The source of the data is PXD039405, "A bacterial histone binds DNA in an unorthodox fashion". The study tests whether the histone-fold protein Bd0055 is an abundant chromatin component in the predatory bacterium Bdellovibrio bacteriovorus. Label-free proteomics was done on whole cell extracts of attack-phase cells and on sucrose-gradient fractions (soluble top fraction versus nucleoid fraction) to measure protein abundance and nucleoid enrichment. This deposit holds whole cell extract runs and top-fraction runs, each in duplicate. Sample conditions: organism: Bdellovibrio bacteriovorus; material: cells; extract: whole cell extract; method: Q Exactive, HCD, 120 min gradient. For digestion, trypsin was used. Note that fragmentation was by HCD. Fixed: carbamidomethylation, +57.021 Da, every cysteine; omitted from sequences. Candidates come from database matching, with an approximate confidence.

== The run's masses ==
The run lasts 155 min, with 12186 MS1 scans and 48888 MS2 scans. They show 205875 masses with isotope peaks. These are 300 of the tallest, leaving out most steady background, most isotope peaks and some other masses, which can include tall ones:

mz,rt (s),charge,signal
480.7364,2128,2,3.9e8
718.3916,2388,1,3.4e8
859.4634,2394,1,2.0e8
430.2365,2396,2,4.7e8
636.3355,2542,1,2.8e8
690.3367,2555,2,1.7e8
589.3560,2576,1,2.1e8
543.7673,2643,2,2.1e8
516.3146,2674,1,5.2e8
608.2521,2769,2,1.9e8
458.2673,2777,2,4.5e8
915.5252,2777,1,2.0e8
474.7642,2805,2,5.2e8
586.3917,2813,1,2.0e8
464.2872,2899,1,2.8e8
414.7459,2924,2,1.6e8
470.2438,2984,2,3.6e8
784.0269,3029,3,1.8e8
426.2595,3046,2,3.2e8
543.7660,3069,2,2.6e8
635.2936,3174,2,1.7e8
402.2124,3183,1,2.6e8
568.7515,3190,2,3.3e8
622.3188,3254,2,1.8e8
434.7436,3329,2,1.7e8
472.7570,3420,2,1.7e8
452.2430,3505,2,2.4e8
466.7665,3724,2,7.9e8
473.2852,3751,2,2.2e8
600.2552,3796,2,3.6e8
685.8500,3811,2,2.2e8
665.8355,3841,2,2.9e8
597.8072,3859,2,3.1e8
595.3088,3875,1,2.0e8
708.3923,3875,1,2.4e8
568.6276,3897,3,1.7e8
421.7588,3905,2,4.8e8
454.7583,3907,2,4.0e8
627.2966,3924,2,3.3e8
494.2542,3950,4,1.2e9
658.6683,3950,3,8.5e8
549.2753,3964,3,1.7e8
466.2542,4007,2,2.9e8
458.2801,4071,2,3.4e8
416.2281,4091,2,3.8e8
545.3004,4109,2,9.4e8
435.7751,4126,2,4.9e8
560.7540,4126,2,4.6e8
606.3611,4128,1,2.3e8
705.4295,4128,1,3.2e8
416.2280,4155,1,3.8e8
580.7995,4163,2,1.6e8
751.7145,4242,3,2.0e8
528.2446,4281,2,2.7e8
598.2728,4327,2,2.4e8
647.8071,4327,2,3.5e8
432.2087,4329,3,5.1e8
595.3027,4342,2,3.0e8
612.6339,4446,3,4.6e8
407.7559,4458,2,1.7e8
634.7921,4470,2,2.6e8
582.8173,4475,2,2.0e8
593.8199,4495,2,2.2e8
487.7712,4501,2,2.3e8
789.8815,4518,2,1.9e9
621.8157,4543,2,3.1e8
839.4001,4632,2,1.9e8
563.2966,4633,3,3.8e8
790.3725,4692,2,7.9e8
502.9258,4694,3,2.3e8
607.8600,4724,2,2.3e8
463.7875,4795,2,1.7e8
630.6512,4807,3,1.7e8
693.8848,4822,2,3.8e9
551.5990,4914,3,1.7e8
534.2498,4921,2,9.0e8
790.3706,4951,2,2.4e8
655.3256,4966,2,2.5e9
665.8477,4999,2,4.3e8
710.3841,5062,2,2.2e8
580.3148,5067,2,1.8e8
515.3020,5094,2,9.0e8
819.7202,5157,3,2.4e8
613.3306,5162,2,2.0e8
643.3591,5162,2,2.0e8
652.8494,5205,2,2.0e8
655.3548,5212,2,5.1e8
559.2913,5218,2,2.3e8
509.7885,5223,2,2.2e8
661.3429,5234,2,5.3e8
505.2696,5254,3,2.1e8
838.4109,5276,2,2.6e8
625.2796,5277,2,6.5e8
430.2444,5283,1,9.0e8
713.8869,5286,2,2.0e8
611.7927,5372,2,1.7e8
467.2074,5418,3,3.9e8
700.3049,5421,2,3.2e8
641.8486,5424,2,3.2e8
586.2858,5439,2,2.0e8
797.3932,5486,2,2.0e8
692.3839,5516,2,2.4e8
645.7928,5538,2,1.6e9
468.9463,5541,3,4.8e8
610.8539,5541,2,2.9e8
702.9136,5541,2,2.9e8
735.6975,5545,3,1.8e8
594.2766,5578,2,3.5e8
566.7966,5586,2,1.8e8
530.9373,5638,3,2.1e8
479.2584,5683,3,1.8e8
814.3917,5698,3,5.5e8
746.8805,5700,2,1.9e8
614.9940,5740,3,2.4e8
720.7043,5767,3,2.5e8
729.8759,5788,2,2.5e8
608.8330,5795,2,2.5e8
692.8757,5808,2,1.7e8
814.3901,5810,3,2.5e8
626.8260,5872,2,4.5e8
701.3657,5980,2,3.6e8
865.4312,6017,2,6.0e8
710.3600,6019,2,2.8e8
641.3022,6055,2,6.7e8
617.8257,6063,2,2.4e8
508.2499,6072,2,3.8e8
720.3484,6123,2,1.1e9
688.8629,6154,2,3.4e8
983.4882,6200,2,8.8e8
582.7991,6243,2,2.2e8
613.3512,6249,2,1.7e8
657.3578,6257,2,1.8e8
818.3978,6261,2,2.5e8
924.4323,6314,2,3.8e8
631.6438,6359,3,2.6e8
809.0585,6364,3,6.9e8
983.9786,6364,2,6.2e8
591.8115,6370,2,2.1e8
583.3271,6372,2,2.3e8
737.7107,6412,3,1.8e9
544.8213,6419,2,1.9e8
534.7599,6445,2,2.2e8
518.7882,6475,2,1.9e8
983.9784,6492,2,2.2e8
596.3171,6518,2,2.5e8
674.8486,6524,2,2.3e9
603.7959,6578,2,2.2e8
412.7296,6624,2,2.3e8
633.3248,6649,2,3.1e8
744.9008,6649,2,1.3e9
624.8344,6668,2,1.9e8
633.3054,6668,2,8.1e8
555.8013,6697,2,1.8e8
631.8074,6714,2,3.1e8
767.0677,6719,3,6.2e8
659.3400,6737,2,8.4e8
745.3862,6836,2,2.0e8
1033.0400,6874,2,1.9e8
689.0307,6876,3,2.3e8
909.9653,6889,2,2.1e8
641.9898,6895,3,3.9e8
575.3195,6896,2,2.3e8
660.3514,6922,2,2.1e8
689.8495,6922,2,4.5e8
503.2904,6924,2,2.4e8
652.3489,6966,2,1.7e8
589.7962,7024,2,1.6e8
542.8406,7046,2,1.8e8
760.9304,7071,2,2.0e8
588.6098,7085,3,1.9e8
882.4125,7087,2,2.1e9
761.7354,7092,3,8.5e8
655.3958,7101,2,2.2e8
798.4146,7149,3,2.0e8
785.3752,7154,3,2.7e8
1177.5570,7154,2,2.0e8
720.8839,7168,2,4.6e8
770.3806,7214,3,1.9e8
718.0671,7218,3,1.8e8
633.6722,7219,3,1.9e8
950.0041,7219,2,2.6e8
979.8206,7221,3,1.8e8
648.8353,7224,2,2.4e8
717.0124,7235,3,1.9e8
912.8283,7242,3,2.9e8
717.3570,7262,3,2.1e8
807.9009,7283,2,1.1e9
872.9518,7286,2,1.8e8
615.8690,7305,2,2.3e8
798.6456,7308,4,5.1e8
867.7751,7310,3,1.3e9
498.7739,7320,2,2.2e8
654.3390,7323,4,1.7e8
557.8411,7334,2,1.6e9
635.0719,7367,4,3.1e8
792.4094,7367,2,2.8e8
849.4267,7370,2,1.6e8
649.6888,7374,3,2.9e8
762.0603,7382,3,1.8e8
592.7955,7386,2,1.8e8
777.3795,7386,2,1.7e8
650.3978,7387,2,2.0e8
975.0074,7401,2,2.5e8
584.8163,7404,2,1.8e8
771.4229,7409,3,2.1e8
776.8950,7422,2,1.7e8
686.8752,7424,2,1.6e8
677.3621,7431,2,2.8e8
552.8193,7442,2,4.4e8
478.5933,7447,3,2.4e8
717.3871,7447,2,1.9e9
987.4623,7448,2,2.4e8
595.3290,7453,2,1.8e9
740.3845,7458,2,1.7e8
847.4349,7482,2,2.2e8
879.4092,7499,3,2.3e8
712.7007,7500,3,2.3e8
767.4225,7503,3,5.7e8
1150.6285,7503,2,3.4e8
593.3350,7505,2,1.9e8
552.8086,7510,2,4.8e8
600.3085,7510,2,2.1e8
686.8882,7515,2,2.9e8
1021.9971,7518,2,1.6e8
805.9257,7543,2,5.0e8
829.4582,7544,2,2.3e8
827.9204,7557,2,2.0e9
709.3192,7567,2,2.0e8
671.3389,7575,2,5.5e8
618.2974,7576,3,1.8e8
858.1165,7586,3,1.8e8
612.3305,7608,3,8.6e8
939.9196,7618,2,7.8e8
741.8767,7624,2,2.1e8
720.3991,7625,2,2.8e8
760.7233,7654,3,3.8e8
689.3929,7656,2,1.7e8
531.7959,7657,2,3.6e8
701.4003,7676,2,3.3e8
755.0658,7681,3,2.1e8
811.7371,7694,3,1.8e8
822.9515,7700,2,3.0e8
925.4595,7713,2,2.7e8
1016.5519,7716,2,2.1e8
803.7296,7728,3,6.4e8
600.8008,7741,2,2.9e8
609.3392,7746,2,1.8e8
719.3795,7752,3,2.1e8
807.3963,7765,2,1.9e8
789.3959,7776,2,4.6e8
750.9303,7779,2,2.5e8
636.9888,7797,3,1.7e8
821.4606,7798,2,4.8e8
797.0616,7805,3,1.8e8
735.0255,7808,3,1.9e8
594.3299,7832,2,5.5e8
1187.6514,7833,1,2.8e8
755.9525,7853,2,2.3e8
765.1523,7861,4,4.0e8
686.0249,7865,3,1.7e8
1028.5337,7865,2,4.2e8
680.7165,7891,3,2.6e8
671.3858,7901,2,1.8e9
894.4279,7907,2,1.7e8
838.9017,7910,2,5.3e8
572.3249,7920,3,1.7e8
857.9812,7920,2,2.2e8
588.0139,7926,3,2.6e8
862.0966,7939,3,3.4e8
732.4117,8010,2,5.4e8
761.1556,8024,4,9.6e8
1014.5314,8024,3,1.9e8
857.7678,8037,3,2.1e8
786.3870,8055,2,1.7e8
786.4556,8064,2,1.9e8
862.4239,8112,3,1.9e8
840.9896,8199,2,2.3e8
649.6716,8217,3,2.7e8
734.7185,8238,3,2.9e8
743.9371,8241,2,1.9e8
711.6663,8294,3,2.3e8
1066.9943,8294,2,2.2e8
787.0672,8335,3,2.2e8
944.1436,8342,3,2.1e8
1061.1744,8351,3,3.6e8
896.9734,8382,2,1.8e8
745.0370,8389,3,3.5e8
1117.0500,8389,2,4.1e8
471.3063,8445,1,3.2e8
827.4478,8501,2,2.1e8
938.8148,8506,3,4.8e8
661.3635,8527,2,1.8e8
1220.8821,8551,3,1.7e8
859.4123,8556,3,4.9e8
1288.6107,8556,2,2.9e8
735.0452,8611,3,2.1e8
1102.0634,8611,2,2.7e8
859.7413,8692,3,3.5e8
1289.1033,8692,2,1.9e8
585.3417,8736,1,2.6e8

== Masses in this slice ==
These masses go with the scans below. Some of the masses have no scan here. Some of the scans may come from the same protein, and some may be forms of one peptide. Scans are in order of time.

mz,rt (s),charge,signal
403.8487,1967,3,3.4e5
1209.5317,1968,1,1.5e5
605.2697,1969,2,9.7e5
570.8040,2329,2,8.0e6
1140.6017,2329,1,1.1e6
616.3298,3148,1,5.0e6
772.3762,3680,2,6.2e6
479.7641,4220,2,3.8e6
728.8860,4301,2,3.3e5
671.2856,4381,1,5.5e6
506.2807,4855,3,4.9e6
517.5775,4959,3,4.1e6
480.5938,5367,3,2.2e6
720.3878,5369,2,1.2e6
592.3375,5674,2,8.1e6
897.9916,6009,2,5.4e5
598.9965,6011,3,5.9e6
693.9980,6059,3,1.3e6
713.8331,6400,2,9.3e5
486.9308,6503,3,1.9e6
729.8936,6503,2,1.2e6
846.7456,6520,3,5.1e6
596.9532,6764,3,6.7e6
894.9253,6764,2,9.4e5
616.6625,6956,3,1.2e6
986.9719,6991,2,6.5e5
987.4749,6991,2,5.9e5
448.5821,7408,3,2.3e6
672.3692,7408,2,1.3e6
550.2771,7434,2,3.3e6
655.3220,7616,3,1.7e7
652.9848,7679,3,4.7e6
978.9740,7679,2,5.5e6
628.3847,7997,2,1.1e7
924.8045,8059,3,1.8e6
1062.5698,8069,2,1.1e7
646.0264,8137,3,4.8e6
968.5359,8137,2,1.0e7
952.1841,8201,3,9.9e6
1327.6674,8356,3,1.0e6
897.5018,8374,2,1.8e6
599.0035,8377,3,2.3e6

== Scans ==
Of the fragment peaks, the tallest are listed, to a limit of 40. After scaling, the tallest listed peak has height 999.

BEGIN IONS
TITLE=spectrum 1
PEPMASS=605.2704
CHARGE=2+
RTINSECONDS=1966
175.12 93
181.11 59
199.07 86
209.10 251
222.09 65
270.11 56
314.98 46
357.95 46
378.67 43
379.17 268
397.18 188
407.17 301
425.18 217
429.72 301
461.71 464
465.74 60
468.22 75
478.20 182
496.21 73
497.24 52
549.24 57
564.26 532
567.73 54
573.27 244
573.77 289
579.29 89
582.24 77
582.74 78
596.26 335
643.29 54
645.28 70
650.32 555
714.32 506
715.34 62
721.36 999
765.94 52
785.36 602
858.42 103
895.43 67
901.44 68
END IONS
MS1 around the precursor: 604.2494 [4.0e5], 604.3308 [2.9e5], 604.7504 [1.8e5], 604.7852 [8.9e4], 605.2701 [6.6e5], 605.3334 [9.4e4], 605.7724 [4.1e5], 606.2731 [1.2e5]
Top hit: ESAHAAM(+15.99)SYAR
Confidence in the match: confident
Protein: Lon protease 2 (lon2, Q6MGP8)
Interpreted peaks: 175.12 = y1; 643.29 = y5; 714.32 = y6; 785.36 = y7; 461.71 = y8^2; 497.24 = y9^2; 425.18 = b4; 496.21 = b5; 579.29 = y5-64; 650.32 = y6-64; 721.36 = y7-64; 858.42 = y8-64; 429.72 = y8-64^2; 199.07 = b2-18; 270.11 = b3-18; 407.17 = b4-18; 478.20 = b5-18; 549.24 = b6-18; 397.18 = a4; 468.22 = a5; 573.27 = prec-64^2; 596.26 = prec-18^2; 573.77 = prec-64^2+i

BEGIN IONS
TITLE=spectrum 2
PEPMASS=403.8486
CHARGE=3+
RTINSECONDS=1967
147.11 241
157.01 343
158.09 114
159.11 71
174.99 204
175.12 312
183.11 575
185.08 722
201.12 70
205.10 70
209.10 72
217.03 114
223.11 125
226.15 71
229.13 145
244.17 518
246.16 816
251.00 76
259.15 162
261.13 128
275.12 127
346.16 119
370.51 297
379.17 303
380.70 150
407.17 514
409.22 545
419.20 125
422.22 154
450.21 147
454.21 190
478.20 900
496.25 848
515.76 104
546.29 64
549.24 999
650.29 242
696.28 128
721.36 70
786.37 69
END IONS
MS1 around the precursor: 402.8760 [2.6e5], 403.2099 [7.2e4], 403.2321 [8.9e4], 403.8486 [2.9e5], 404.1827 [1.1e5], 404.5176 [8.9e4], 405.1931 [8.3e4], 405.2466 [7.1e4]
Top hit: ESAHAAM(+15.99)SYAR
Confidence in the match: fairly confident
Protein: Lon protease 2 (lon2, Q6MGP8)
Interpreted peaks: 175.12 = y1; 246.16 = y2; 409.22 = y3; 496.25 = y4; 158.09 = y1-17; 229.13 = y2-17; 407.17 = b4-18; 478.20 = b5-18; 549.24 = b6-18; 275.12 = b6-18^2; 650.29 = b7-64; 696.28 = b7-18; 209.10 = AH internal

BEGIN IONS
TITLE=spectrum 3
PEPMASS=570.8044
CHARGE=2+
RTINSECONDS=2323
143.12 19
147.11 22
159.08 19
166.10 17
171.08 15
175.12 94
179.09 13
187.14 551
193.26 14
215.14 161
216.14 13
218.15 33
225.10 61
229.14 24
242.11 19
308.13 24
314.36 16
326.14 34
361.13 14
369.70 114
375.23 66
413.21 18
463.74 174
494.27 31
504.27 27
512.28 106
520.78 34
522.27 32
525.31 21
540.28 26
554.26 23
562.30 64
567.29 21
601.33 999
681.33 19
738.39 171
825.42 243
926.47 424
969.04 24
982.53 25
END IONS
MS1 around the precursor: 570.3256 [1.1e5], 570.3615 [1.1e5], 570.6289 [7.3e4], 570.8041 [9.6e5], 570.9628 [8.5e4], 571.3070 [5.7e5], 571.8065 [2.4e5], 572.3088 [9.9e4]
Top hit: TLTSHPETVR
Confidence in the match: confident
Protein: histidine kinase (asgA, Q6MI65)
Interpreted peaks: 175.12 = y1; 375.23 = y3; 504.27 = y4; 601.33 = y5; 738.39 = y6; 369.70 = y6^2; 825.42 = y7; 413.21 = y7^2; 926.47 = y8; 463.74 = y8^2; 215.14 = b2; 540.28 = b5; 522.27 = b5-18; 187.14 = a2; 512.28 = a5; 562.30 = prec-17^2; 225.10 = SH internal; 308.13 = TSH-18 internal; 326.14 = TSH internal

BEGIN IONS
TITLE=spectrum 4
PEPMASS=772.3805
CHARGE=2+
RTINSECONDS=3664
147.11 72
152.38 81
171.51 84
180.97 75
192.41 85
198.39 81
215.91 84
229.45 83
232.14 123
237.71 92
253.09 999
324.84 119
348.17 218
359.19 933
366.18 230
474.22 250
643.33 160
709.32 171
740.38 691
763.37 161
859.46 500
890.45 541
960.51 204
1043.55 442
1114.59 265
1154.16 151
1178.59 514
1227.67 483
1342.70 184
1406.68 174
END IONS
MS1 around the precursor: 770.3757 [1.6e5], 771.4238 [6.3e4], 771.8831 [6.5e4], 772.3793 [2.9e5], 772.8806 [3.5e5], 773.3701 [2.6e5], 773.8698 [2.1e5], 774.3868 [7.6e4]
Top hit: HDIAM(+15.99)TGEVTLQGR
Confidence in the match: fairly confident
Protein: Lon protease 2 (lon2, Q6MGP8)
Interpreted peaks: 232.14 = y2; 859.46 = y8; 960.51 = y9; 1178.59 = y11; 1406.68 = y13; 253.09 = b2; 366.18 = b3; 1043.55 = y10-64; 1114.59 = y11-64; 1227.67 = y12-64; 1342.70 = y13-64; 348.17 = b3-18; 740.38 = prec-64^2; 763.37 = prec-18^2

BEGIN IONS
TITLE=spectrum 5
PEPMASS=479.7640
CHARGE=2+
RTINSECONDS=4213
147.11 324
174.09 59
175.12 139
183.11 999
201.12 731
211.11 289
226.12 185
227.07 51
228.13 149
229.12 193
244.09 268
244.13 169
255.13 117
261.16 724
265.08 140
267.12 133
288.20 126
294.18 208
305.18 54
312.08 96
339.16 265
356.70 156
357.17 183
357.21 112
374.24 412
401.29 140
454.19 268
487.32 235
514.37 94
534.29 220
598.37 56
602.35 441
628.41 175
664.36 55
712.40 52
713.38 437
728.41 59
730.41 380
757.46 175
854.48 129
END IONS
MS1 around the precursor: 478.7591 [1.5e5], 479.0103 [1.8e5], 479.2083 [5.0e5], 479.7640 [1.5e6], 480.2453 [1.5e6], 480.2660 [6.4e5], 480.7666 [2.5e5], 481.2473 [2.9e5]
Top hit: EVQDLLNK
Confidence in the match: confident
Protein: histidine kinase (asgA, Q6MI65)
Interpreted peaks: 147.11 = y1; 261.16 = y2; 374.24 = y3; 487.32 = y4; 602.35 = y5; 730.41 = y6; 229.12 = b2; 244.13 = y2-17; 357.21 = y3-17; 712.40 = y6-18; 713.38 = y6-17; 356.70 = y6-18^2; 211.11 = b2-18; 339.16 = b3-18; 454.19 = b4-18; 201.12 = a2; 228.13 = VQ internal; 244.09 = QD internal

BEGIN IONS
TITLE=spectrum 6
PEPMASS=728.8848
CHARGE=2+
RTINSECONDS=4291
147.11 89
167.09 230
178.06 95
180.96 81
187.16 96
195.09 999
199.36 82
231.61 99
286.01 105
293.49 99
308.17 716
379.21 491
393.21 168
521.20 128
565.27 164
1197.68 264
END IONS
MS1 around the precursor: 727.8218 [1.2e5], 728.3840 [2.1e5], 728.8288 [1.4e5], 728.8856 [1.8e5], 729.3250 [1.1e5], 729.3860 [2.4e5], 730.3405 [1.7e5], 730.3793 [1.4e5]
Top hit: GHLALTGQLGDVM(+15.99)K as its M+1 isotope
Confidence in the match: fairly confident
Protein: Lon protease 2 (lon2, Q6MGP8)
Interpreted peaks: 147.11 = y1; 393.21 = y3; 565.27 = y5; 195.09 = b2; 308.17 = b3; 379.21 = b4; 1197.68 = y12-64; 167.09 = a2

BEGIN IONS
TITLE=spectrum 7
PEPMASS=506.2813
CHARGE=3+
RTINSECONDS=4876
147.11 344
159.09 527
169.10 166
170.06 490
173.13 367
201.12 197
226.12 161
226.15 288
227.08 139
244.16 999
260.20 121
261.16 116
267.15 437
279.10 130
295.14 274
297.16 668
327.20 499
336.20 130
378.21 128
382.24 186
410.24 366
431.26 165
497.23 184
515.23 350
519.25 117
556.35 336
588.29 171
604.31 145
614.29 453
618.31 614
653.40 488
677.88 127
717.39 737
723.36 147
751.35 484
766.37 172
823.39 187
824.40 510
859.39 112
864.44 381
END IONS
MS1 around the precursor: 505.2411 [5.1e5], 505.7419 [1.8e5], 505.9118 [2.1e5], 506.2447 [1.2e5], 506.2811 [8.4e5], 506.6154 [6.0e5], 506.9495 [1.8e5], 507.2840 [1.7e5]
Top hit: YDVHVHLPAGAIPK
Confidence in the match: confident
Protein: Lon protease 2 (lon2, Q6MGP8)
Interpreted peaks: 147.11 = y1; 244.16 = y2; 556.35 = y6; 653.40 = y7; 327.20 = y7^2; 279.10 = b2; 515.23 = b4; 614.29 = b5; 751.35 = b6; 864.44 = b7; 226.15 = y2-18; 723.36 = a6; 226.12 = PAG internal; 297.16 = PAGA internal; 336.20 = VHV internal; 410.24 = PAGAI internal

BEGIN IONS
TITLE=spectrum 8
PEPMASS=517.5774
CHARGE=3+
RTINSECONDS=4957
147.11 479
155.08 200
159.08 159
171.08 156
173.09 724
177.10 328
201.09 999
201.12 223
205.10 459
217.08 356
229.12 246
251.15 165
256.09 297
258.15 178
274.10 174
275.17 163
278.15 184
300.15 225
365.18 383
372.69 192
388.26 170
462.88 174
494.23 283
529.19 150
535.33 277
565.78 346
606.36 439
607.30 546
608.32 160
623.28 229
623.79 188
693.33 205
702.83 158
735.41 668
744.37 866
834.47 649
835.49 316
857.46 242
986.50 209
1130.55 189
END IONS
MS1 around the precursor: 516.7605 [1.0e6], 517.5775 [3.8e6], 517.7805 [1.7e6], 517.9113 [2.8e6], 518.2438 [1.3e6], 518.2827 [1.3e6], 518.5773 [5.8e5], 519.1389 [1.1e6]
Top hit: FGTDGSEIHLESMK
Confidence in the match: confident
Protein: histidine kinase (asgA, Q6MI65)
Interpreted peaks: 147.11 = y1; 278.15 = y2; 365.18 = y3; 494.23 = y4; 607.30 = y5; 744.37 = y6; 372.69 = y6^2; 857.46 = y7; 986.50 = y8; 1130.55 = y10; 565.78 = y10^2; 623.28 = y11^2; 205.10 = b2; 693.33 = y13-18^2; 177.10 = a2; 159.08 = GT internal; 217.08 = TD internal; 251.15 = IH internal; 256.09 = GTD-18 internal; 274.10 = GTD internal
Probably co-isolated: AEVEAFLQK (2+), giving 201.09 = b2; 275.17 = y2; 300.15 = b3; 388.26 = y3; 535.33 = y4; 606.36 = y5; 735.41 = y6; 834.47 = y7

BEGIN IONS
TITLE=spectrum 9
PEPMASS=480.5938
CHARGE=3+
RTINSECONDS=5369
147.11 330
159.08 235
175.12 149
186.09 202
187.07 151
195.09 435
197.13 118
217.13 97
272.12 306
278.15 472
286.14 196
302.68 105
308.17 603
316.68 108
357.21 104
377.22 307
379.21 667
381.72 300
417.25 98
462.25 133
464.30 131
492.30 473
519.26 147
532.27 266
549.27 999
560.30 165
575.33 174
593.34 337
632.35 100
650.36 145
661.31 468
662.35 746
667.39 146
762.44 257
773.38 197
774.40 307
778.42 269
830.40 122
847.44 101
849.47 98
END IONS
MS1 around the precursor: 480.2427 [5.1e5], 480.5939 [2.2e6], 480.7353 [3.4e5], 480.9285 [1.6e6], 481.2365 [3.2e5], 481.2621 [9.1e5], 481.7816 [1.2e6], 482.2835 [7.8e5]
Top hit: GHLALTGQLGDVMK
Confidence in the match: confident
Protein: Lon protease 2 (lon2, Q6MGP8)
Interpreted peaks: 147.11 = y1; 278.15 = y2; 377.22 = y3; 549.27 = y5; 662.35 = y6; 847.44 = y8; 195.09 = b2; 308.17 = b3; 379.21 = b4; 593.34 = b6; 650.36 = b7; 778.42 = b8; 773.38 = y7-17; 830.40 = y8-17; 575.33 = b6-18; 632.35 = b7-18; 316.68 = b7-18^2; 159.08 = TG internal; 186.09 = GQ internal; 272.12 = GDV internal; 286.14 = LGD internal

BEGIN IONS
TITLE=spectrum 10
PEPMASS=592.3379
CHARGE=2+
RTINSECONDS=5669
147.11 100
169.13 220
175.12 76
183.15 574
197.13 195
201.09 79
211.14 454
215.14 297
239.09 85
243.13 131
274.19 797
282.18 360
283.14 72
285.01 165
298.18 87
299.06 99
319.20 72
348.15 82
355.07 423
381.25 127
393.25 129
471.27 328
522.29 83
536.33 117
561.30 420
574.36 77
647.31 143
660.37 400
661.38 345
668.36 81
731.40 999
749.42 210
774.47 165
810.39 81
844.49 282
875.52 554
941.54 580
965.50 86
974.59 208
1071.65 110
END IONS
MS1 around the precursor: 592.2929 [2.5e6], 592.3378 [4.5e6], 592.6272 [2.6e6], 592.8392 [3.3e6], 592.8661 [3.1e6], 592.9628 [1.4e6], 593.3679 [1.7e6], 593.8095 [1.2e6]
Top hit: LEPLAVTADVR
Confidence in the match: confident
Protein: histidine kinase (asgA, Q6MI65)
Interpreted peaks: 175.12 = y1; 274.19 = y2; 561.30 = y5; 660.37 = y6; 731.40 = y7; 844.49 = y8; 941.54 = y9; 471.27 = y9^2; 243.13 = b2; 215.14 = a2; 282.18 = PLA internal; 381.25 = PLAV internal
Probably co-isolated: IPVTISVGVATK (2+), giving 147.11 = y1; 211.14 = b2; 319.20 = y3; 574.36 = y6; 661.38 = y7; 774.47 = y8; 875.52 = y9; 974.59 = y10

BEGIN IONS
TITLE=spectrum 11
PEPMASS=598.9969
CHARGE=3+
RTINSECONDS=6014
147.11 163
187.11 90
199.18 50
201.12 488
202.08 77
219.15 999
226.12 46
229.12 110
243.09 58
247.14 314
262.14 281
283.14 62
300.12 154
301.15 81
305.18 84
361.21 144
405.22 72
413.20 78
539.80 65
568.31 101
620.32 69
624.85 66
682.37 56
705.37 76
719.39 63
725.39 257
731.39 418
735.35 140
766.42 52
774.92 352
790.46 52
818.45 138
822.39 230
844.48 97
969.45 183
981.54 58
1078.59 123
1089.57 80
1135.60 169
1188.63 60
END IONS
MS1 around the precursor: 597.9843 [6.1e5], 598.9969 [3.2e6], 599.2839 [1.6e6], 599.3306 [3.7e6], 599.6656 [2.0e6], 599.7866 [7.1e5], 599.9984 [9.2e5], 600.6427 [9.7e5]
Top hit: FVVSNIGPHLPSSVVDK
Confidence in the match: confident
Protein: histidine kinase (asgA, Q6MI65)
Interpreted peaks: 147.11 = y1; 262.14 = y2; 361.21 = y3; 731.39 = y7; 844.48 = y8; 981.54 = y9; 1078.59 = y10; 539.80 = y10^2; 1135.60 = y11; 568.31 = y11^2; 725.39 = y14^2; 774.92 = y15^2; 247.14 = b2; 766.42 = y15-17^2; 219.15 = a2; 187.11 = VS internal; 202.08 = SN internal; 283.14 = VSN-18 internal; 301.15 = VSN internal; 405.22 = IGPH internal

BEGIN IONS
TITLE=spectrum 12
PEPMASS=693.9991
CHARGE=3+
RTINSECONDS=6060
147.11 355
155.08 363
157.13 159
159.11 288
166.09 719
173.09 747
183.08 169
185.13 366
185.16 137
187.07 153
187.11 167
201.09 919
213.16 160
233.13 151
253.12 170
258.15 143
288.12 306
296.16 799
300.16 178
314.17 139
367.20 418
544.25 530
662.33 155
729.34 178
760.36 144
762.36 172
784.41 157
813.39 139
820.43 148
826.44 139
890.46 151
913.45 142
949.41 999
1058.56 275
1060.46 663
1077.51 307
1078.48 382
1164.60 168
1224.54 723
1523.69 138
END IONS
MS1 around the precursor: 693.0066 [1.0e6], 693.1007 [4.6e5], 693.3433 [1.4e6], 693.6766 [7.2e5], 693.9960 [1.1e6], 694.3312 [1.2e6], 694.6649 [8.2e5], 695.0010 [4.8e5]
Top hit: EALAATGELFQGYNAHMEK
Confidence in the match: fairly confident
Protein: Uncharacterized protein (Bd3477, Q6MHR3)
Interpreted peaks: 147.11 = y1; 544.25 = y4; 729.34 = y6; 949.41 = y8; 1224.54 = y10; 1523.69 = y13; 762.36 = y13^2; 201.09 = b2; 314.17 = b3; 258.15 = y2-18; 1060.46 = y9-17; 183.08 = b2-18; 296.16 = b3-18; 367.20 = b4-18; 173.09 = a2; 157.13 = AL-28 internal; 185.13 = AL internal; 187.07 = GE internal; 288.12 = TGE internal; 300.16 = GEL internal

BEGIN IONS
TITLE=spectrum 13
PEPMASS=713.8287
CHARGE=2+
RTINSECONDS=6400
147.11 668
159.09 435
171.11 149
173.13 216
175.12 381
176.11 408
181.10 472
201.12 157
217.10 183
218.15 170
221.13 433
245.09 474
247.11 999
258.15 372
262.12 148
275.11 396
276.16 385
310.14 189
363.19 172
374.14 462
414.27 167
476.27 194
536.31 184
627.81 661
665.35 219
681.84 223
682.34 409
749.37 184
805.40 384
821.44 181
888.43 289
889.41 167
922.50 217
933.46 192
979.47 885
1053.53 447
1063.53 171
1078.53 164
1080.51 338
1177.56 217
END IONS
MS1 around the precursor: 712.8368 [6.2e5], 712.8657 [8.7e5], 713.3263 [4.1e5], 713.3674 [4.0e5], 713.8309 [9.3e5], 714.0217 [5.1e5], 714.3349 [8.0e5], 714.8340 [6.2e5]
Top hit: M(+15.99)PEMTGVEFLEK
Confidence in the match: fairly confident
Protein: histidine kinase (asgA, Q6MI65)
Interpreted peaks: 147.11 = y1; 276.16 = y2; 536.31 = y4; 665.35 = y5; 821.44 = y7; 922.50 = y8; 1053.53 = y9; 245.09 = b2; 374.14 = b3; 258.15 = y2-18; 181.10 = b2-64; 310.14 = b3-64; 217.10 = a2; 681.84 = prec-64^2
Probably co-isolated: FTGWQDVDLSEK (2+), giving 363.19 = y3; 476.27 = y4; 805.40 = y7; 933.46 = y8

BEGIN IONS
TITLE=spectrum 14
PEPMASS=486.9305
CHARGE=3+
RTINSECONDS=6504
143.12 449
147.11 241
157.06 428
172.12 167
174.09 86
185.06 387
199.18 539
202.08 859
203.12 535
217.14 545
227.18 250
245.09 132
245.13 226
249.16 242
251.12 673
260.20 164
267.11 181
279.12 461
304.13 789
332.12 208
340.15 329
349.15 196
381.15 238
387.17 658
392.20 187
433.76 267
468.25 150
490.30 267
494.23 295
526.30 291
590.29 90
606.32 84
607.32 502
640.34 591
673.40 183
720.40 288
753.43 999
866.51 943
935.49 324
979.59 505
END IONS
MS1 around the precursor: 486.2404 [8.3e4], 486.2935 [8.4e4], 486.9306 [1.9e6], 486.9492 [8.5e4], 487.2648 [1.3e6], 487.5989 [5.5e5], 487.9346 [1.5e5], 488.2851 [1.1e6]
Top hit: SNFMILINHELK
Confidence in the match: confident
Protein: histidine kinase (asgA, Q6MI65)
Interpreted peaks: 147.11 = y1; 260.20 = y2; 526.30 = y4; 640.34 = y5; 753.43 = y6; 866.51 = y7; 433.76 = y7^2; 979.59 = y8; 490.30 = y8^2; 202.08 = b2; 349.15 = b3; 185.06 = b2-17; 332.12 = b3-17; 174.09 = a2; 199.18 = IL-28 internal; 217.14 = MI-28 internal; 227.18 = IL internal; 245.13 = MI internal; 251.12 = FM-28 internal; 267.11 = HE internal; 279.12 = FM internal; 381.15 = NHE internal; 494.23 = INHE internal

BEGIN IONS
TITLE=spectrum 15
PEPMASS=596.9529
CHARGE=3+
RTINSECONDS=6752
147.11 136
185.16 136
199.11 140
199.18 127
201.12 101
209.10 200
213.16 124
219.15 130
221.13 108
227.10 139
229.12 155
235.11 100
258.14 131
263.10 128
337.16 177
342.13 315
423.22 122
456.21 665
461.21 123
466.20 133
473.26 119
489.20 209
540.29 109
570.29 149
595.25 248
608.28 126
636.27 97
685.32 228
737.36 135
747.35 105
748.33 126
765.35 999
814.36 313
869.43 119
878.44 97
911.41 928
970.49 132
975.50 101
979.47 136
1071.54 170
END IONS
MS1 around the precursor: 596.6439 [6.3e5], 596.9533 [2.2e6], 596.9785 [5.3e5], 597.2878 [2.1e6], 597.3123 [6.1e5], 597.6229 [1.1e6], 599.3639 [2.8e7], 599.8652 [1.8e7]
Top hit: AHQEELGIPEDFFEK
Confidence in the match: confident
Protein: Lon protease 2 (lon2, Q6MGP8)
Interpreted peaks: 147.11 = y1; 423.22 = y3; 570.29 = y4; 685.32 = y5; 814.36 = y6; 911.41 = y7; 456.21 = y7^2; 209.10 = b2; 337.16 = b3; 466.20 = b4; 595.25 = b5; 765.35 = b7; 878.44 = b8; 258.14 = y2-18; 747.35 = b7-18; 748.33 = b7-17; 737.36 = a7; 199.11 = PE-28 internal; 227.10 = PE internal; 235.11 = DF-28 internal; 263.10 = DF internal; 342.13 = PED internal; 489.20 = PEDF internal; 636.27 = PEDFF internal

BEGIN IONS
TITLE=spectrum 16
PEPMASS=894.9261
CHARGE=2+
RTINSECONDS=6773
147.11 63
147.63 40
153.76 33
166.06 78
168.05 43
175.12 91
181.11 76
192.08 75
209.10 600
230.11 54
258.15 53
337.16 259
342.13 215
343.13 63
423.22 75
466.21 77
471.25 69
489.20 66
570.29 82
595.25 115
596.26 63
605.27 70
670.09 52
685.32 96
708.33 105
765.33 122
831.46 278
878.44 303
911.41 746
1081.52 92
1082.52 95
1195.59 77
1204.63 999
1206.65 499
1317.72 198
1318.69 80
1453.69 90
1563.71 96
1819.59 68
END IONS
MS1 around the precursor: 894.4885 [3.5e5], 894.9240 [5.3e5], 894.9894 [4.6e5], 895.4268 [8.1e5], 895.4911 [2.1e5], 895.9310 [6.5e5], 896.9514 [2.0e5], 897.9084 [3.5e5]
The same neutral mass as scan 15, in a different charge state and at about the same time. Shared peaks include scan 15's b4, b5, b8, y1, y3, y4, y5 and y7.
Top hit: AHQEELGIPEDFFEK
Confidence in the match: confident
Protein: Lon protease 2 (lon2, Q6MGP8)
Interpreted peaks: 147.11 = y1; 423.22 = y3; 570.29 = y4; 685.32 = y5; 911.41 = y7; 1081.52 = y9; 209.10 = b2; 337.16 = b3; 466.21 = b4; 595.25 = b5; 708.33 = b6; 878.44 = b8; 258.15 = y2-18; 1563.71 = y13-17; 181.11 = a2; 342.13 = PED internal; 489.20 = PEDF internal

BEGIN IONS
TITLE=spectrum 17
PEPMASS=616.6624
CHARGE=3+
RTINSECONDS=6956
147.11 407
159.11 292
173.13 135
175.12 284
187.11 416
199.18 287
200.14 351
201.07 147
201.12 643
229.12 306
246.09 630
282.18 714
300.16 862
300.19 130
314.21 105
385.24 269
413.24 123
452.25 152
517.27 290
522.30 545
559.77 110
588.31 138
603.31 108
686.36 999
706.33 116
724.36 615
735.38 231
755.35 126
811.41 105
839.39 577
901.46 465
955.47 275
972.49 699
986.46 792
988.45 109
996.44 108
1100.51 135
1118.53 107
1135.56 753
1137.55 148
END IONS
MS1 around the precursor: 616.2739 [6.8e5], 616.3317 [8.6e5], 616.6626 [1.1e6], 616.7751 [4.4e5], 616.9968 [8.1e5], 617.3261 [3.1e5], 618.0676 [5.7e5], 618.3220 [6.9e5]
Top hit: no peptide assigned

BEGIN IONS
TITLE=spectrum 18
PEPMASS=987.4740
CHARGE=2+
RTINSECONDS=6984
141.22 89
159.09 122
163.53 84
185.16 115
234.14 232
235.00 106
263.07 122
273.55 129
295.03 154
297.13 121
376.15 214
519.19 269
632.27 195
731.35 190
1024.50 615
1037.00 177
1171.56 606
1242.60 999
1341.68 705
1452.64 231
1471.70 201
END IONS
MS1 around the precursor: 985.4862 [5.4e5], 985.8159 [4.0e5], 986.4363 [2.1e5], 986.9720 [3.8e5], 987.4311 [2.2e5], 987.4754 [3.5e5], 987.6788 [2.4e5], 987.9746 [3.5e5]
Top hit: IDM(+15.99)QQVAFTQFDEAVSK as its M+1 isotope
Confidence in the match: fairly confident
Protein: histidine kinase (asgA, Q6MI65)
Interpreted peaks: 234.14 = y2; 1024.50 = y9; 1171.56 = y10; 1242.60 = y11; 1341.68 = y12; 376.15 = b3; 632.27 = b5; 731.35 = b6; 263.07 = DM(+15.99) internal; 519.19 = DM(+15.99)QQ internal

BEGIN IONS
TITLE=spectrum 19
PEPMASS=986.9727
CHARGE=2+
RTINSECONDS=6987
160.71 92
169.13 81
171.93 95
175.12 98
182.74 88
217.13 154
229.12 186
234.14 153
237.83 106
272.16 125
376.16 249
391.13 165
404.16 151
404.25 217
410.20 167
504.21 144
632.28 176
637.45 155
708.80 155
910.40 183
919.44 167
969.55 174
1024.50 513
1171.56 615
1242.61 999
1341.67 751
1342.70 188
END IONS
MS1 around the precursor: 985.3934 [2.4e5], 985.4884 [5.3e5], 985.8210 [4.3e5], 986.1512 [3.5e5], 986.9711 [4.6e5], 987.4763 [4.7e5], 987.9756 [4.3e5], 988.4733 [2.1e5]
Top hit: IDM(+15.99)QQVAFTQFDEAVSK
Confidence in the match: confident
Protein: histidine kinase (asgA, Q6MI65)
Interpreted peaks: 234.14 = y2; 404.25 = y4; 1024.50 = y9; 1171.56 = y10; 1242.61 = y11; 1341.67 = y12; 229.12 = b2; 376.16 = b3; 504.21 = b4; 632.28 = b5; 391.13 = DM(+15.99)Q internal; 404.16 = M(+15.99)QQ internal

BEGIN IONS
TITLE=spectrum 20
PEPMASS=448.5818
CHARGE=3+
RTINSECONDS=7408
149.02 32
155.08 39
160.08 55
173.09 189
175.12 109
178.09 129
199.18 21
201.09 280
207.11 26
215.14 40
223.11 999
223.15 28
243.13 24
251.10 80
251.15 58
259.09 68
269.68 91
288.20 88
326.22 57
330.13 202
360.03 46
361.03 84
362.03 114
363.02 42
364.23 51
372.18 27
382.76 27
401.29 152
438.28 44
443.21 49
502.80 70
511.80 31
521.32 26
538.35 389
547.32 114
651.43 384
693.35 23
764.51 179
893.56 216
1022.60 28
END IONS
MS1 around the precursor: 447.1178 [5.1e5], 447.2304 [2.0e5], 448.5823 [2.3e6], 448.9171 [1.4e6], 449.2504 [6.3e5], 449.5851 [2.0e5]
Top hit: SYAEEILHLIR
Confidence in the match: confident
Protein: Uncharacterized protein (Bd3477, Q6MHR3)
Interpreted peaks: 175.12 = y1; 288.20 = y2; 401.29 = y3; 538.35 = y4; 269.68 = y4^2; 651.43 = y5; 326.22 = y5^2; 764.51 = y6; 382.76 = y6^2; 893.56 = y7; 1022.60 = y8; 511.80 = y8^2; 547.32 = y9^2; 251.10 = b2; 521.32 = y4-17; 438.28 = y7-18^2; 502.80 = y8-18^2; 223.11 = a2; 173.09 = AE-28 internal; 201.09 = AE internal; 215.14 = EI-28 internal; 223.15 = LH-28 internal; 243.13 = EI internal; 251.15 = LH internal; 259.09 = EE internal; 330.13 = AEE internal; 364.23 = ILH internal; 372.18 = EEI internal; 443.21 = AEEI internal

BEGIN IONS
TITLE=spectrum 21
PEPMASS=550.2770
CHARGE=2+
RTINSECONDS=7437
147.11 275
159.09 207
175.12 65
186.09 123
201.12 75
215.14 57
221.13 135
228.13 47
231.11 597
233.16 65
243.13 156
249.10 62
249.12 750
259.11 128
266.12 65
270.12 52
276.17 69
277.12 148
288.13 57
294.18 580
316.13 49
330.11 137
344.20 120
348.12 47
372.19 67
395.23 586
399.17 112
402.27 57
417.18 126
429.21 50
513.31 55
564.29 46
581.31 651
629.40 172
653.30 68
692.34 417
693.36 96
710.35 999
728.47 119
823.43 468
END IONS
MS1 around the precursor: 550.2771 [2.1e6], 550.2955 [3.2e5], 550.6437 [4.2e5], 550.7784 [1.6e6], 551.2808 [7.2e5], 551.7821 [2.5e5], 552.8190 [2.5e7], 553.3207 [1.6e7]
Top hit: EFIEWTFK
Confidence in the match: confident
Protein: Uncharacterized protein (Bd3477, Q6MHR3)
Interpreted peaks: 147.11 = y1; 294.18 = y2; 395.23 = y3; 581.31 = y4; 710.35 = y5; 823.43 = y6; 277.12 = b2; 276.17 = y2-18; 692.34 = y5-18; 259.11 = b2-18; 372.19 = b3-18; 249.12 = a2; 215.14 = IE-28 internal; 243.13 = IE internal; 270.12 = WT-18 internal; 288.13 = WT internal; 316.13 = EW internal; 429.21 = IEW internal; 159.09 = Imm-W

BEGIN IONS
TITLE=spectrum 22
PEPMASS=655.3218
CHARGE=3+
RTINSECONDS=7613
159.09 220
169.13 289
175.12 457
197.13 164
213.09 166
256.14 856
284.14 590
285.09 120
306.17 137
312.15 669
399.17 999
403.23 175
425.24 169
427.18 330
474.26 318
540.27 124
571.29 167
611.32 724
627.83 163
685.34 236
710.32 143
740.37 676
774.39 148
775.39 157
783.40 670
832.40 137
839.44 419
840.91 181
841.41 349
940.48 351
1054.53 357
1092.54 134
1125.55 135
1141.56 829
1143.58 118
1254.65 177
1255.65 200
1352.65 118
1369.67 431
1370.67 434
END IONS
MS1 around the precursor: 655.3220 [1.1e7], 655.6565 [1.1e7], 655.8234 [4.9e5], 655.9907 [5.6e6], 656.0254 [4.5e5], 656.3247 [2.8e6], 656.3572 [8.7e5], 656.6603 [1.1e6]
Top hit: PWDPVDLSNTVEHAIDR
Confidence in the match: confident
Protein: histidine kinase (asgA, Q6MI65)
Interpreted peaks: 175.12 = y1; 403.23 = y3; 474.26 = y4; 611.32 = y5; 306.17 = y5^2; 740.37 = y6; 839.44 = y7; 940.48 = y8; 1054.53 = y9; 1141.56 = y10; 571.29 = y10^2; 1254.65 = y11; 627.83 = y11^2; 1369.67 = y12; 685.34 = y12^2; 783.40 = y14^2; 840.91 = y15^2; 284.14 = b2; 399.17 = b3; 710.32 = b6; 1352.65 = y12-17; 774.39 = y14-18^2; 832.40 = y15-17^2; 256.14 = a2; 169.13 = PV-28 internal; 197.13 = PV internal; 213.09 = DP internal; 312.15 = DPV internal; 425.24 = PVDL internal; 427.18 = DPVD internal; 159.09 = Imm-W; 841.41 = y15^2+i; 1255.65 = y11+i; 1370.67 = y12+i

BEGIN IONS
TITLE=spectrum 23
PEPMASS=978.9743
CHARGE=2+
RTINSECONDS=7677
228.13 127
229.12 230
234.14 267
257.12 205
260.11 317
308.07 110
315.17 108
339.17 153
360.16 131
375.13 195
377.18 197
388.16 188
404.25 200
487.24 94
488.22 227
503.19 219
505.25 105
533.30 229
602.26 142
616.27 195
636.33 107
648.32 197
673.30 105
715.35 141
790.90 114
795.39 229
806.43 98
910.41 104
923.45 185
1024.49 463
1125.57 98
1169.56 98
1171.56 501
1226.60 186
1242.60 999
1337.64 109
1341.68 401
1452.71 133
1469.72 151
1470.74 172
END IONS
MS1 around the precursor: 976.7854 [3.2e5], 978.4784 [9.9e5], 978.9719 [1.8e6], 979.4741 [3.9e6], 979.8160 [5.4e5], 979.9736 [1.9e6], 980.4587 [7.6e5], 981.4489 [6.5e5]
Relative to scan 19, the neutral mass is about 16.00 Da lighter. Shared peaks include scan 19's b2, y2, y4, y9, y10, y11 and y12. Moved by the same mass: that scan's b3 to 360.16, b4 to 488.22, b5 to 616.27.
Top hit: IDMQQVAFTQFDEAVSK
Confidence in the match: confident
Protein: histidine kinase (asgA, Q6MI65)
Interpreted peaks: 234.14 = y2; 404.25 = y4; 533.30 = y5; 648.32 = y6; 795.39 = y7; 923.45 = y8; 1024.49 = y9; 1171.56 = y10; 1242.60 = y11; 1341.68 = y12; 1469.72 = y13; 229.12 = b2; 360.16 = b3; 488.22 = b4; 616.27 = b5; 715.35 = b6; 1452.71 = y13-17; 228.13 = QV internal; 257.12 = QQ internal; 260.11 = MQ internal; 375.13 = DMQ internal; 377.18 = FTQ internal; 388.16 = MQQ internal; 487.24 = MQQV internal; 503.19 = DMQQ internal

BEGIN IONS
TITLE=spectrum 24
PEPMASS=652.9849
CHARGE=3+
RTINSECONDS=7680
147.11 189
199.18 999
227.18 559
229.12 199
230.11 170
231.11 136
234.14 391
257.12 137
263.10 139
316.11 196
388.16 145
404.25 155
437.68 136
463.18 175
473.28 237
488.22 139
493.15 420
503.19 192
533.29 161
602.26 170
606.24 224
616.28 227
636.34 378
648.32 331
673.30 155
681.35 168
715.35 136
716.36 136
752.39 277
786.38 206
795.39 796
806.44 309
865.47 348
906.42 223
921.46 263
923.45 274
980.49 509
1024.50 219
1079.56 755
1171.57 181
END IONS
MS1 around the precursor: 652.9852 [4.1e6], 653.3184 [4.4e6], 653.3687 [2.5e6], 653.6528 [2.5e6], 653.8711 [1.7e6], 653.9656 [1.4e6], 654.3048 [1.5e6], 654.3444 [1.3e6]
Same neutral mass as scan 23, in a different charge state and at about the same time. The peaks in common include that scan's y2, y4, y5, y6, y7, y8, y9 and y10.
Top hit: IDMQQVAFTQFDEAVSK
Confidence in the match: confident
Protein: histidine kinase (asgA, Q6MI65)
Interpreted peaks: 147.11 = y1; 234.14 = y2; 404.25 = y4; 533.29 = y5; 648.32 = y6; 795.39 = y7; 923.45 = y8; 1024.50 = y9; 1171.57 = y10; 229.12 = b2; 488.22 = b4; 616.28 = b5; 715.35 = b6; 786.38 = b7; 906.42 = y8-17; 316.11 = DEA internal; 388.16 = MQQ internal; 463.18 = FDEA internal; 503.19 = DMQQ internal
Probably co-isolated: LIVDLAEELYK (2+), giving 227.18 = b2; 681.35 = y5; 752.39 = y6; 865.47 = y7; 980.49 = y8; 1079.56 = y9

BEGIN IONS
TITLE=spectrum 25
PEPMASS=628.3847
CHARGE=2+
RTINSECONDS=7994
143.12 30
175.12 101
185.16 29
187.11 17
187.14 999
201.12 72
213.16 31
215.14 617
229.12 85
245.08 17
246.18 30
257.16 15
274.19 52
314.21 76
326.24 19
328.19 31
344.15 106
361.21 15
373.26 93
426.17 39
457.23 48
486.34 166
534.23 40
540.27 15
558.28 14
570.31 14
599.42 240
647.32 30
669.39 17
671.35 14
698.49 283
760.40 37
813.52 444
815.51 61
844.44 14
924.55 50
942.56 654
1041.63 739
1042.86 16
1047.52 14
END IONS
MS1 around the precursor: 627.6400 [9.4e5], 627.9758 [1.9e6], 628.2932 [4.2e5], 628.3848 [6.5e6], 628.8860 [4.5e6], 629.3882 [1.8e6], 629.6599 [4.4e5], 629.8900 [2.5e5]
Top hit: TLVEDVLLVVR
Confidence in the match: confident
Protein: histidine kinase (asgA, Q6MI65)
Interpreted peaks: 175.12 = y1; 274.19 = y2; 373.26 = y3; 486.34 = y4; 599.42 = y5; 698.49 = y6; 813.52 = y7; 942.56 = y8; 1041.63 = y9; 215.14 = b2; 314.21 = b3; 558.28 = b5; 257.16 = y2-17; 924.55 = y8-18; 540.27 = b5-18; 187.14 = a2; 185.16 = LV-28 internal; 201.12 = VE-28 internal; 213.16 = LV internal; 229.12 = VE internal; 245.08 = ED internal; 326.24 = VLL internal; 328.19 = DVL internal; 344.15 = VED internal; 457.23 = LVED internal
Probably co-isolated: DFRDILTADYFYDVK (3+), giving 246.18 = y2; 361.21 = y3; 534.23 = b4; 647.32 = b5; 760.40 = b6

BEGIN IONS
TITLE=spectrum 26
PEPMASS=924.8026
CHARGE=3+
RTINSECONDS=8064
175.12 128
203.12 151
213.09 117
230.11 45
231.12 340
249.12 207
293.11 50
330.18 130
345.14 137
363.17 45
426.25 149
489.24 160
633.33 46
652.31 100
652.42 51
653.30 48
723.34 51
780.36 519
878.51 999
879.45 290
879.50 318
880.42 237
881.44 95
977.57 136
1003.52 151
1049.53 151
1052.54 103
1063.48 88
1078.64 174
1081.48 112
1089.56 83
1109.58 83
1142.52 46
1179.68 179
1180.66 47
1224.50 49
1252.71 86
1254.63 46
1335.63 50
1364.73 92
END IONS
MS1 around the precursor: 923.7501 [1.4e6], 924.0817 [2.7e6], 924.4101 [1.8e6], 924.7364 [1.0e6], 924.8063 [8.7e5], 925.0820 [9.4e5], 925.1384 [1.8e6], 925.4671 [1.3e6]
Top hit: MVVMEETNFVEVNATTVPELLGPPR
Confidence in the match: fairly confident
Protein: Lon protease 2 (lon2, Q6MGP8)
Interpreted peaks: 175.12 = y1; 426.25 = y4; 652.42 = y6; 878.51 = y8; 977.57 = y9; 1078.64 = y10; 1179.68 = y11; 1364.73 = y13; 231.12 = b2; 330.18 = b3; 1081.48 = b9; 203.12 = a2; 345.14 = ETN internal; 363.17 = TNF internal

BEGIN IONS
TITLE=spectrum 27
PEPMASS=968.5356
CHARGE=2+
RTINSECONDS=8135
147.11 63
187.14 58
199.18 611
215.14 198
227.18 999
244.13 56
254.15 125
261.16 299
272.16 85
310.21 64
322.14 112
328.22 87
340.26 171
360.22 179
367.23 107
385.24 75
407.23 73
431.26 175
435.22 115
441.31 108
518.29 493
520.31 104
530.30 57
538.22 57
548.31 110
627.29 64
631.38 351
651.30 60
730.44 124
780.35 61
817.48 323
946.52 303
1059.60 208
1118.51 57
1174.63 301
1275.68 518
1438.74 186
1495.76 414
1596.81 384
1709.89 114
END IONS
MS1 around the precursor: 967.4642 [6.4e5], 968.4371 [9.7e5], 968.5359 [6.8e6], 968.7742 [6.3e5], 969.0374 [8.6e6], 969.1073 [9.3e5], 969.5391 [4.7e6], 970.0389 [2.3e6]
Top hit: ILLTGYTDLESVISAVNK
Confidence in the match: confident
Protein: histidine kinase (asgA, Q6MI65)
Interpreted peaks: 147.11 = y1; 261.16 = y2; 360.22 = y3; 431.26 = y4; 518.29 = y5; 631.38 = y6; 730.44 = y7; 817.48 = y8; 946.52 = y9; 1059.60 = y10; 1174.63 = y11; 1275.68 = y12; 1438.74 = y13; 1495.76 = y14; 1596.81 = y15; 1709.89 = y16; 227.18 = b2; 340.26 = b3; 441.31 = b4; 244.13 = y2-17; 199.18 = a2; 187.14 = LT-28 internal; 215.14 = LT internal; 254.15 = LTG-18 internal; 272.16 = LTG internal; 310.21 = LLT-18 internal; 322.14 = TGY internal; 328.22 = LLT internal; 385.24 = LLTG internal; 435.22 = LTGY internal

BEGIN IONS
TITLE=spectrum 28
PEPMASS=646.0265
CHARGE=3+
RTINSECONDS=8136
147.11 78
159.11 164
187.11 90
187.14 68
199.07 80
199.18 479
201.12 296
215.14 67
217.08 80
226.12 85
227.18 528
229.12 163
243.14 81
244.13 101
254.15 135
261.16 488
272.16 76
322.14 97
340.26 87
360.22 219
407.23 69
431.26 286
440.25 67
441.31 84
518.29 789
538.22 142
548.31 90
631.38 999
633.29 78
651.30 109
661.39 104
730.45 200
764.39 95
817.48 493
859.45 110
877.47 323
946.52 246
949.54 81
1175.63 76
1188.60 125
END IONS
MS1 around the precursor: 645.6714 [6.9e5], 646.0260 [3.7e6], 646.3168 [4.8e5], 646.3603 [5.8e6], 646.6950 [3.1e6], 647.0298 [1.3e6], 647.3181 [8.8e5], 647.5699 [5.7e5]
Same neutral mass as scan 27, in a different charge state and at about the same time. Shared peaks include that scan's y2, y3, y4, y5, y6, y7, y8 and y9.
Top hit: ILLTGYTDLESVISAVNK
Confidence in the match: confident
Protein: histidine kinase (asgA, Q6MI65)
Interpreted peaks: 147.11 = y1; 261.16 = y2; 360.22 = y3; 431.26 = y4; 518.29 = y5; 631.38 = y6; 730.45 = y7; 817.48 = y8; 946.52 = y9; 227.18 = b2; 340.26 = b3; 441.31 = b4; 661.39 = b6; 877.47 = b8; 244.13 = y2-17; 859.45 = b8-18; 199.18 = a2; 159.11 = SV-28 internal; 187.11 = SV internal; 187.14 = LT-28 internal; 199.07 = TD-18 internal; 201.12 = IS internal; 215.14 = LT internal; 217.08 = TD internal; 229.12 = DL internal; 243.14 = LE internal; 254.15 = LTG-18 internal; 272.16 = LTG internal; 322.14 = TGY internal

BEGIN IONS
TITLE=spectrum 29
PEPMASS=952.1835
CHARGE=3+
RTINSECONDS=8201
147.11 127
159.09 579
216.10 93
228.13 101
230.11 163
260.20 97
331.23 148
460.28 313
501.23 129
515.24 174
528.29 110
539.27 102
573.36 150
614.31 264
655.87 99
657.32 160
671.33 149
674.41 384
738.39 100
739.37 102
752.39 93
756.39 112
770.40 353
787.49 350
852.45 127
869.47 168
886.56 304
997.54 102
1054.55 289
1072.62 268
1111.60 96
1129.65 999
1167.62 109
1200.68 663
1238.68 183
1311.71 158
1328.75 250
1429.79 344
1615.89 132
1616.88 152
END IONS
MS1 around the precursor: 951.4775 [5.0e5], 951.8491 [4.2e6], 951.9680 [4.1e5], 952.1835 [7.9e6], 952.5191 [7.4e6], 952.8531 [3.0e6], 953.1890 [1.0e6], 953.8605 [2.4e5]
Top hit: IADSQVGVVQGLAWTQAGGEVLTIEALK as its M+1 isotope
Confidence in the match: confident
Protein: Lon protease 2 (lon2, Q6MGP8)
Interpreted peaks: 147.11 = y1; 260.20 = y2; 331.23 = y3; 460.28 = y4; 573.36 = y5; 674.41 = y6; 787.49 = y7; 886.56 = y8; 1072.62 = y10; 1129.65 = y11; 1200.68 = y12; 1328.75 = y13; 1429.79 = y14; 515.24 = b5; 614.31 = b6; 671.33 = b7; 770.40 = b8; 869.47 = b9; 997.54 = b10; 1054.55 = b11; 1238.68 = b13; 1311.71 = y13-17; 655.87 = y13-18^2; 752.39 = b8-18; 852.45 = b9-17; 216.10 = SQ internal; 228.13 = QV internal; 230.11 = TQ internal; 159.09 = Imm-W

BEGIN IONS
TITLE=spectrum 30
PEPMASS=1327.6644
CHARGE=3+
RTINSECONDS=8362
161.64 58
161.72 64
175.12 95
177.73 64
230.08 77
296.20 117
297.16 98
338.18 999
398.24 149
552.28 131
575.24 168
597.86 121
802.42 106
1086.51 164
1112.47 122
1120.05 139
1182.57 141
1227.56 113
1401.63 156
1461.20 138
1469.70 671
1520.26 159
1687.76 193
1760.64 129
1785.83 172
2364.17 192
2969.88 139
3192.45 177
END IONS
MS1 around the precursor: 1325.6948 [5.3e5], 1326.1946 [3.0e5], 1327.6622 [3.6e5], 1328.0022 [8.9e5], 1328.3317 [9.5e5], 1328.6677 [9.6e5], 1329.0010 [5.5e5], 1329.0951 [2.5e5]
Top hit: no peptide assigned

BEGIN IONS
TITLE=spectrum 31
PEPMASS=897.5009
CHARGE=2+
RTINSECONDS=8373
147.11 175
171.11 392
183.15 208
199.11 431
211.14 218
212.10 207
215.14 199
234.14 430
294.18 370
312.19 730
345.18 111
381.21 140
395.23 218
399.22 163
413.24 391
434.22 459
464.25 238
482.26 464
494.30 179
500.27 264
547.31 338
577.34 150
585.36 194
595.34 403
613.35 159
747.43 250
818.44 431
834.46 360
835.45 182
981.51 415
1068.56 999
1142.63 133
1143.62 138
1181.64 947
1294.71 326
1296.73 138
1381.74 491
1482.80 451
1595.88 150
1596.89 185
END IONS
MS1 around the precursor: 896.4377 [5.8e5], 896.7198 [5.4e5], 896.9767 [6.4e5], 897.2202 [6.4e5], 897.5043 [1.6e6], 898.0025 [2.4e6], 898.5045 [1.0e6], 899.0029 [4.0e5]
Top hit: TPLTSILSFSSLLAESK
Confidence in the match: confident
Protein: histidine kinase (asgA, Q6MI65)
Interpreted peaks: 147.11 = y1; 234.14 = y2; 434.22 = y4; 547.31 = y5; 747.43 = y7; 834.46 = y8; 981.51 = y9; 1068.56 = y10; 1181.64 = y11; 1294.71 = y12; 1381.74 = y13; 1482.80 = y14; 1595.88 = y15; 199.11 = b2; 312.19 = b3; 413.24 = b4; 500.27 = b5; 613.35 = b6; 345.18 = y3-18; 294.18 = b3-18; 395.23 = b4-18; 482.26 = b5-18; 595.34 = b6-18; 171.11 = a2; 585.36 = a6; 183.15 = PL-28 internal; 211.14 = PL internal; 215.14 = LT internal; 399.22 = PLTS internal; 1596.89 = y15+i

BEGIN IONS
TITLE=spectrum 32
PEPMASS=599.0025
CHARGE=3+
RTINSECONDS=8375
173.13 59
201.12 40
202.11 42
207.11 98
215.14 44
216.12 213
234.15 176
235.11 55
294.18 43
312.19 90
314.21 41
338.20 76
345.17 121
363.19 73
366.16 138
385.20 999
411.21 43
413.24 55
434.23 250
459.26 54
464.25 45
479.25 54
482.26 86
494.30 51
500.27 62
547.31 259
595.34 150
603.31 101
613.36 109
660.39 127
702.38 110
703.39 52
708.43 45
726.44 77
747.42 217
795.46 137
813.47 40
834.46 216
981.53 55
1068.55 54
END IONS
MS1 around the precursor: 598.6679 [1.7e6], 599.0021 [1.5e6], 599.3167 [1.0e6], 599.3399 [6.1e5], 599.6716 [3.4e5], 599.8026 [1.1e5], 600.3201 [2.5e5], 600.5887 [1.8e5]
Top hit: TPLTSILSFSSLLAESK as its M+1 isotope
Confidence in the match: confident
Protein: histidine kinase (asgA, Q6MI65)
Interpreted peaks: 234.15 = y2; 363.19 = y3; 434.23 = y4; 547.31 = y5; 660.39 = y6; 747.42 = y7; 834.46 = y8; 981.53 = y9; 1068.55 = y10; 312.19 = b3; 413.24 = b4; 500.27 = b5; 613.36 = b6; 726.44 = b7; 813.47 = b8; 345.17 = y3-18; 294.18 = b3-18; 482.26 = b5-18; 595.34 = b6-18; 708.43 = b7-18; 795.46 = b8-18; 173.13 = SI-28 internal; 201.12 = SI internal; 207.11 = SF-28 internal; 215.14 = LT internal; 235.11 = SF internal; 314.21 = SIL internal

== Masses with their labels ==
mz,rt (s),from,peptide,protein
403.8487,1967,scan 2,ESAHAAM(+15.99)SYAR,lon2
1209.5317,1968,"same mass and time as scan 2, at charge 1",ESAHAAM(+15.99)SYAR,lon2
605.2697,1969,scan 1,ESAHAAM(+15.99)SYAR,lon2
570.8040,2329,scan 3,TLTSHPETVR,asgA
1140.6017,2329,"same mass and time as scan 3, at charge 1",TLTSHPETVR,asgA
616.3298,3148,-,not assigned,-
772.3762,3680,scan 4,HDIAM(+15.99)TGEVTLQGR,lon2
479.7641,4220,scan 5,EVQDLLNK,asgA
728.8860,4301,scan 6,GHLALTGQLGDVM(+15.99)K as its M+1 isotope,lon2
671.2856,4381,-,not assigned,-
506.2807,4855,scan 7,YDVHVHLPAGAIPK,lon2
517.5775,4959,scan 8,FGTDGSEIHLESMK,asgA
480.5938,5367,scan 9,GHLALTGQLGDVMK,lon2
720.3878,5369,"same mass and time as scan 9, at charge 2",GHLALTGQLGDVMK,lon2
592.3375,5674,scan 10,LEPLAVTADVR,asgA
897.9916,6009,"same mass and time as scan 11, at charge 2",FVVSNIGPHLPSSVVDK,asgA
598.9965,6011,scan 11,FVVSNIGPHLPSSVVDK,asgA
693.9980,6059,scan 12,EALAATGELFQGYNAHMEK,Uncharacterized protein (Q6MHR3)
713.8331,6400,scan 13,M(+15.99)PEMTGVEFLEK,asgA
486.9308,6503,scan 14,SNFMILINHELK,asgA
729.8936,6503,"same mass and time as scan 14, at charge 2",SNFMILINHELK,asgA
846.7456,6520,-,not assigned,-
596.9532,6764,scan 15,AHQEELGIPEDFFEK,lon2
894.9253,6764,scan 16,AHQEELGIPEDFFEK,lon2
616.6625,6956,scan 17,not assigned,-
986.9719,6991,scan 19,IDM(+15.99)QQVAFTQFDEAVSK,asgA
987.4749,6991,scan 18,IDM(+15.99)QQVAFTQFDEAVSK as its M+1 isotope,asgA
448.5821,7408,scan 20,SYAEEILHLIR,Uncharacterized protein (Q6MHR3)
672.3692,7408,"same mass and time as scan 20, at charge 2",SYAEEILHLIR,Uncharacterized protein (Q6MHR3)
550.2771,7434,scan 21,EFIEWTFK,Uncharacterized protein (Q6MHR3)
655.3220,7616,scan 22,PWDPVDLSNTVEHAIDR,asgA
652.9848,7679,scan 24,IDMQQVAFTQFDEAVSK,asgA
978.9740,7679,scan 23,IDMQQVAFTQFDEAVSK,asgA
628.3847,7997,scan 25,TLVEDVLLVVR,asgA
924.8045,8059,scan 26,MVVMEETNFVEVNATTVPELLGPPR,lon2
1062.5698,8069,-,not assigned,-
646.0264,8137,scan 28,ILLTGYTDLESVISAVNK,asgA
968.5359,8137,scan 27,ILLTGYTDLESVISAVNK,asgA
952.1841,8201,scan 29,IADSQVGVVQGLAWTQAGGEVLTIEALK as its M+1 isotope,lon2
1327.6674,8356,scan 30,not assigned,-
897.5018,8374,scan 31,TPLTSILSFSSLLAESK,asgA
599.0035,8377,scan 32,TPLTSILSFSSLLAESK as its M+1 isotope,asgA

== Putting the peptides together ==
- Scans 1, 2, 4, 6, 7, 9, 15, 16, 26 and 29: 7 peptides of Lon protease 2 (lon2, Q6MGP8). These scans cover residues 564-588, 595-622, 627-680 and 704-717 of its 801 residues.
- Scans 3, 5, 8, 10, 11, 13, 14, 18, 19, 22, 23, 24, 25, 27, 28, 31 and 32: 12 peptides of histidine kinase (asgA, Q6MI65). These scans cover residues 102-141, 151-167, 196-224, 245-255, 263-287, 296-306, 322-335 and 342-358 of its 412 residues.
- Scans 12, 20 and 21: 3 peptides of Uncharacterized protein (Bd3477, Q6MHR3). These scans cover residues 2-12, 19-37 and 179-186 of its 193 residues.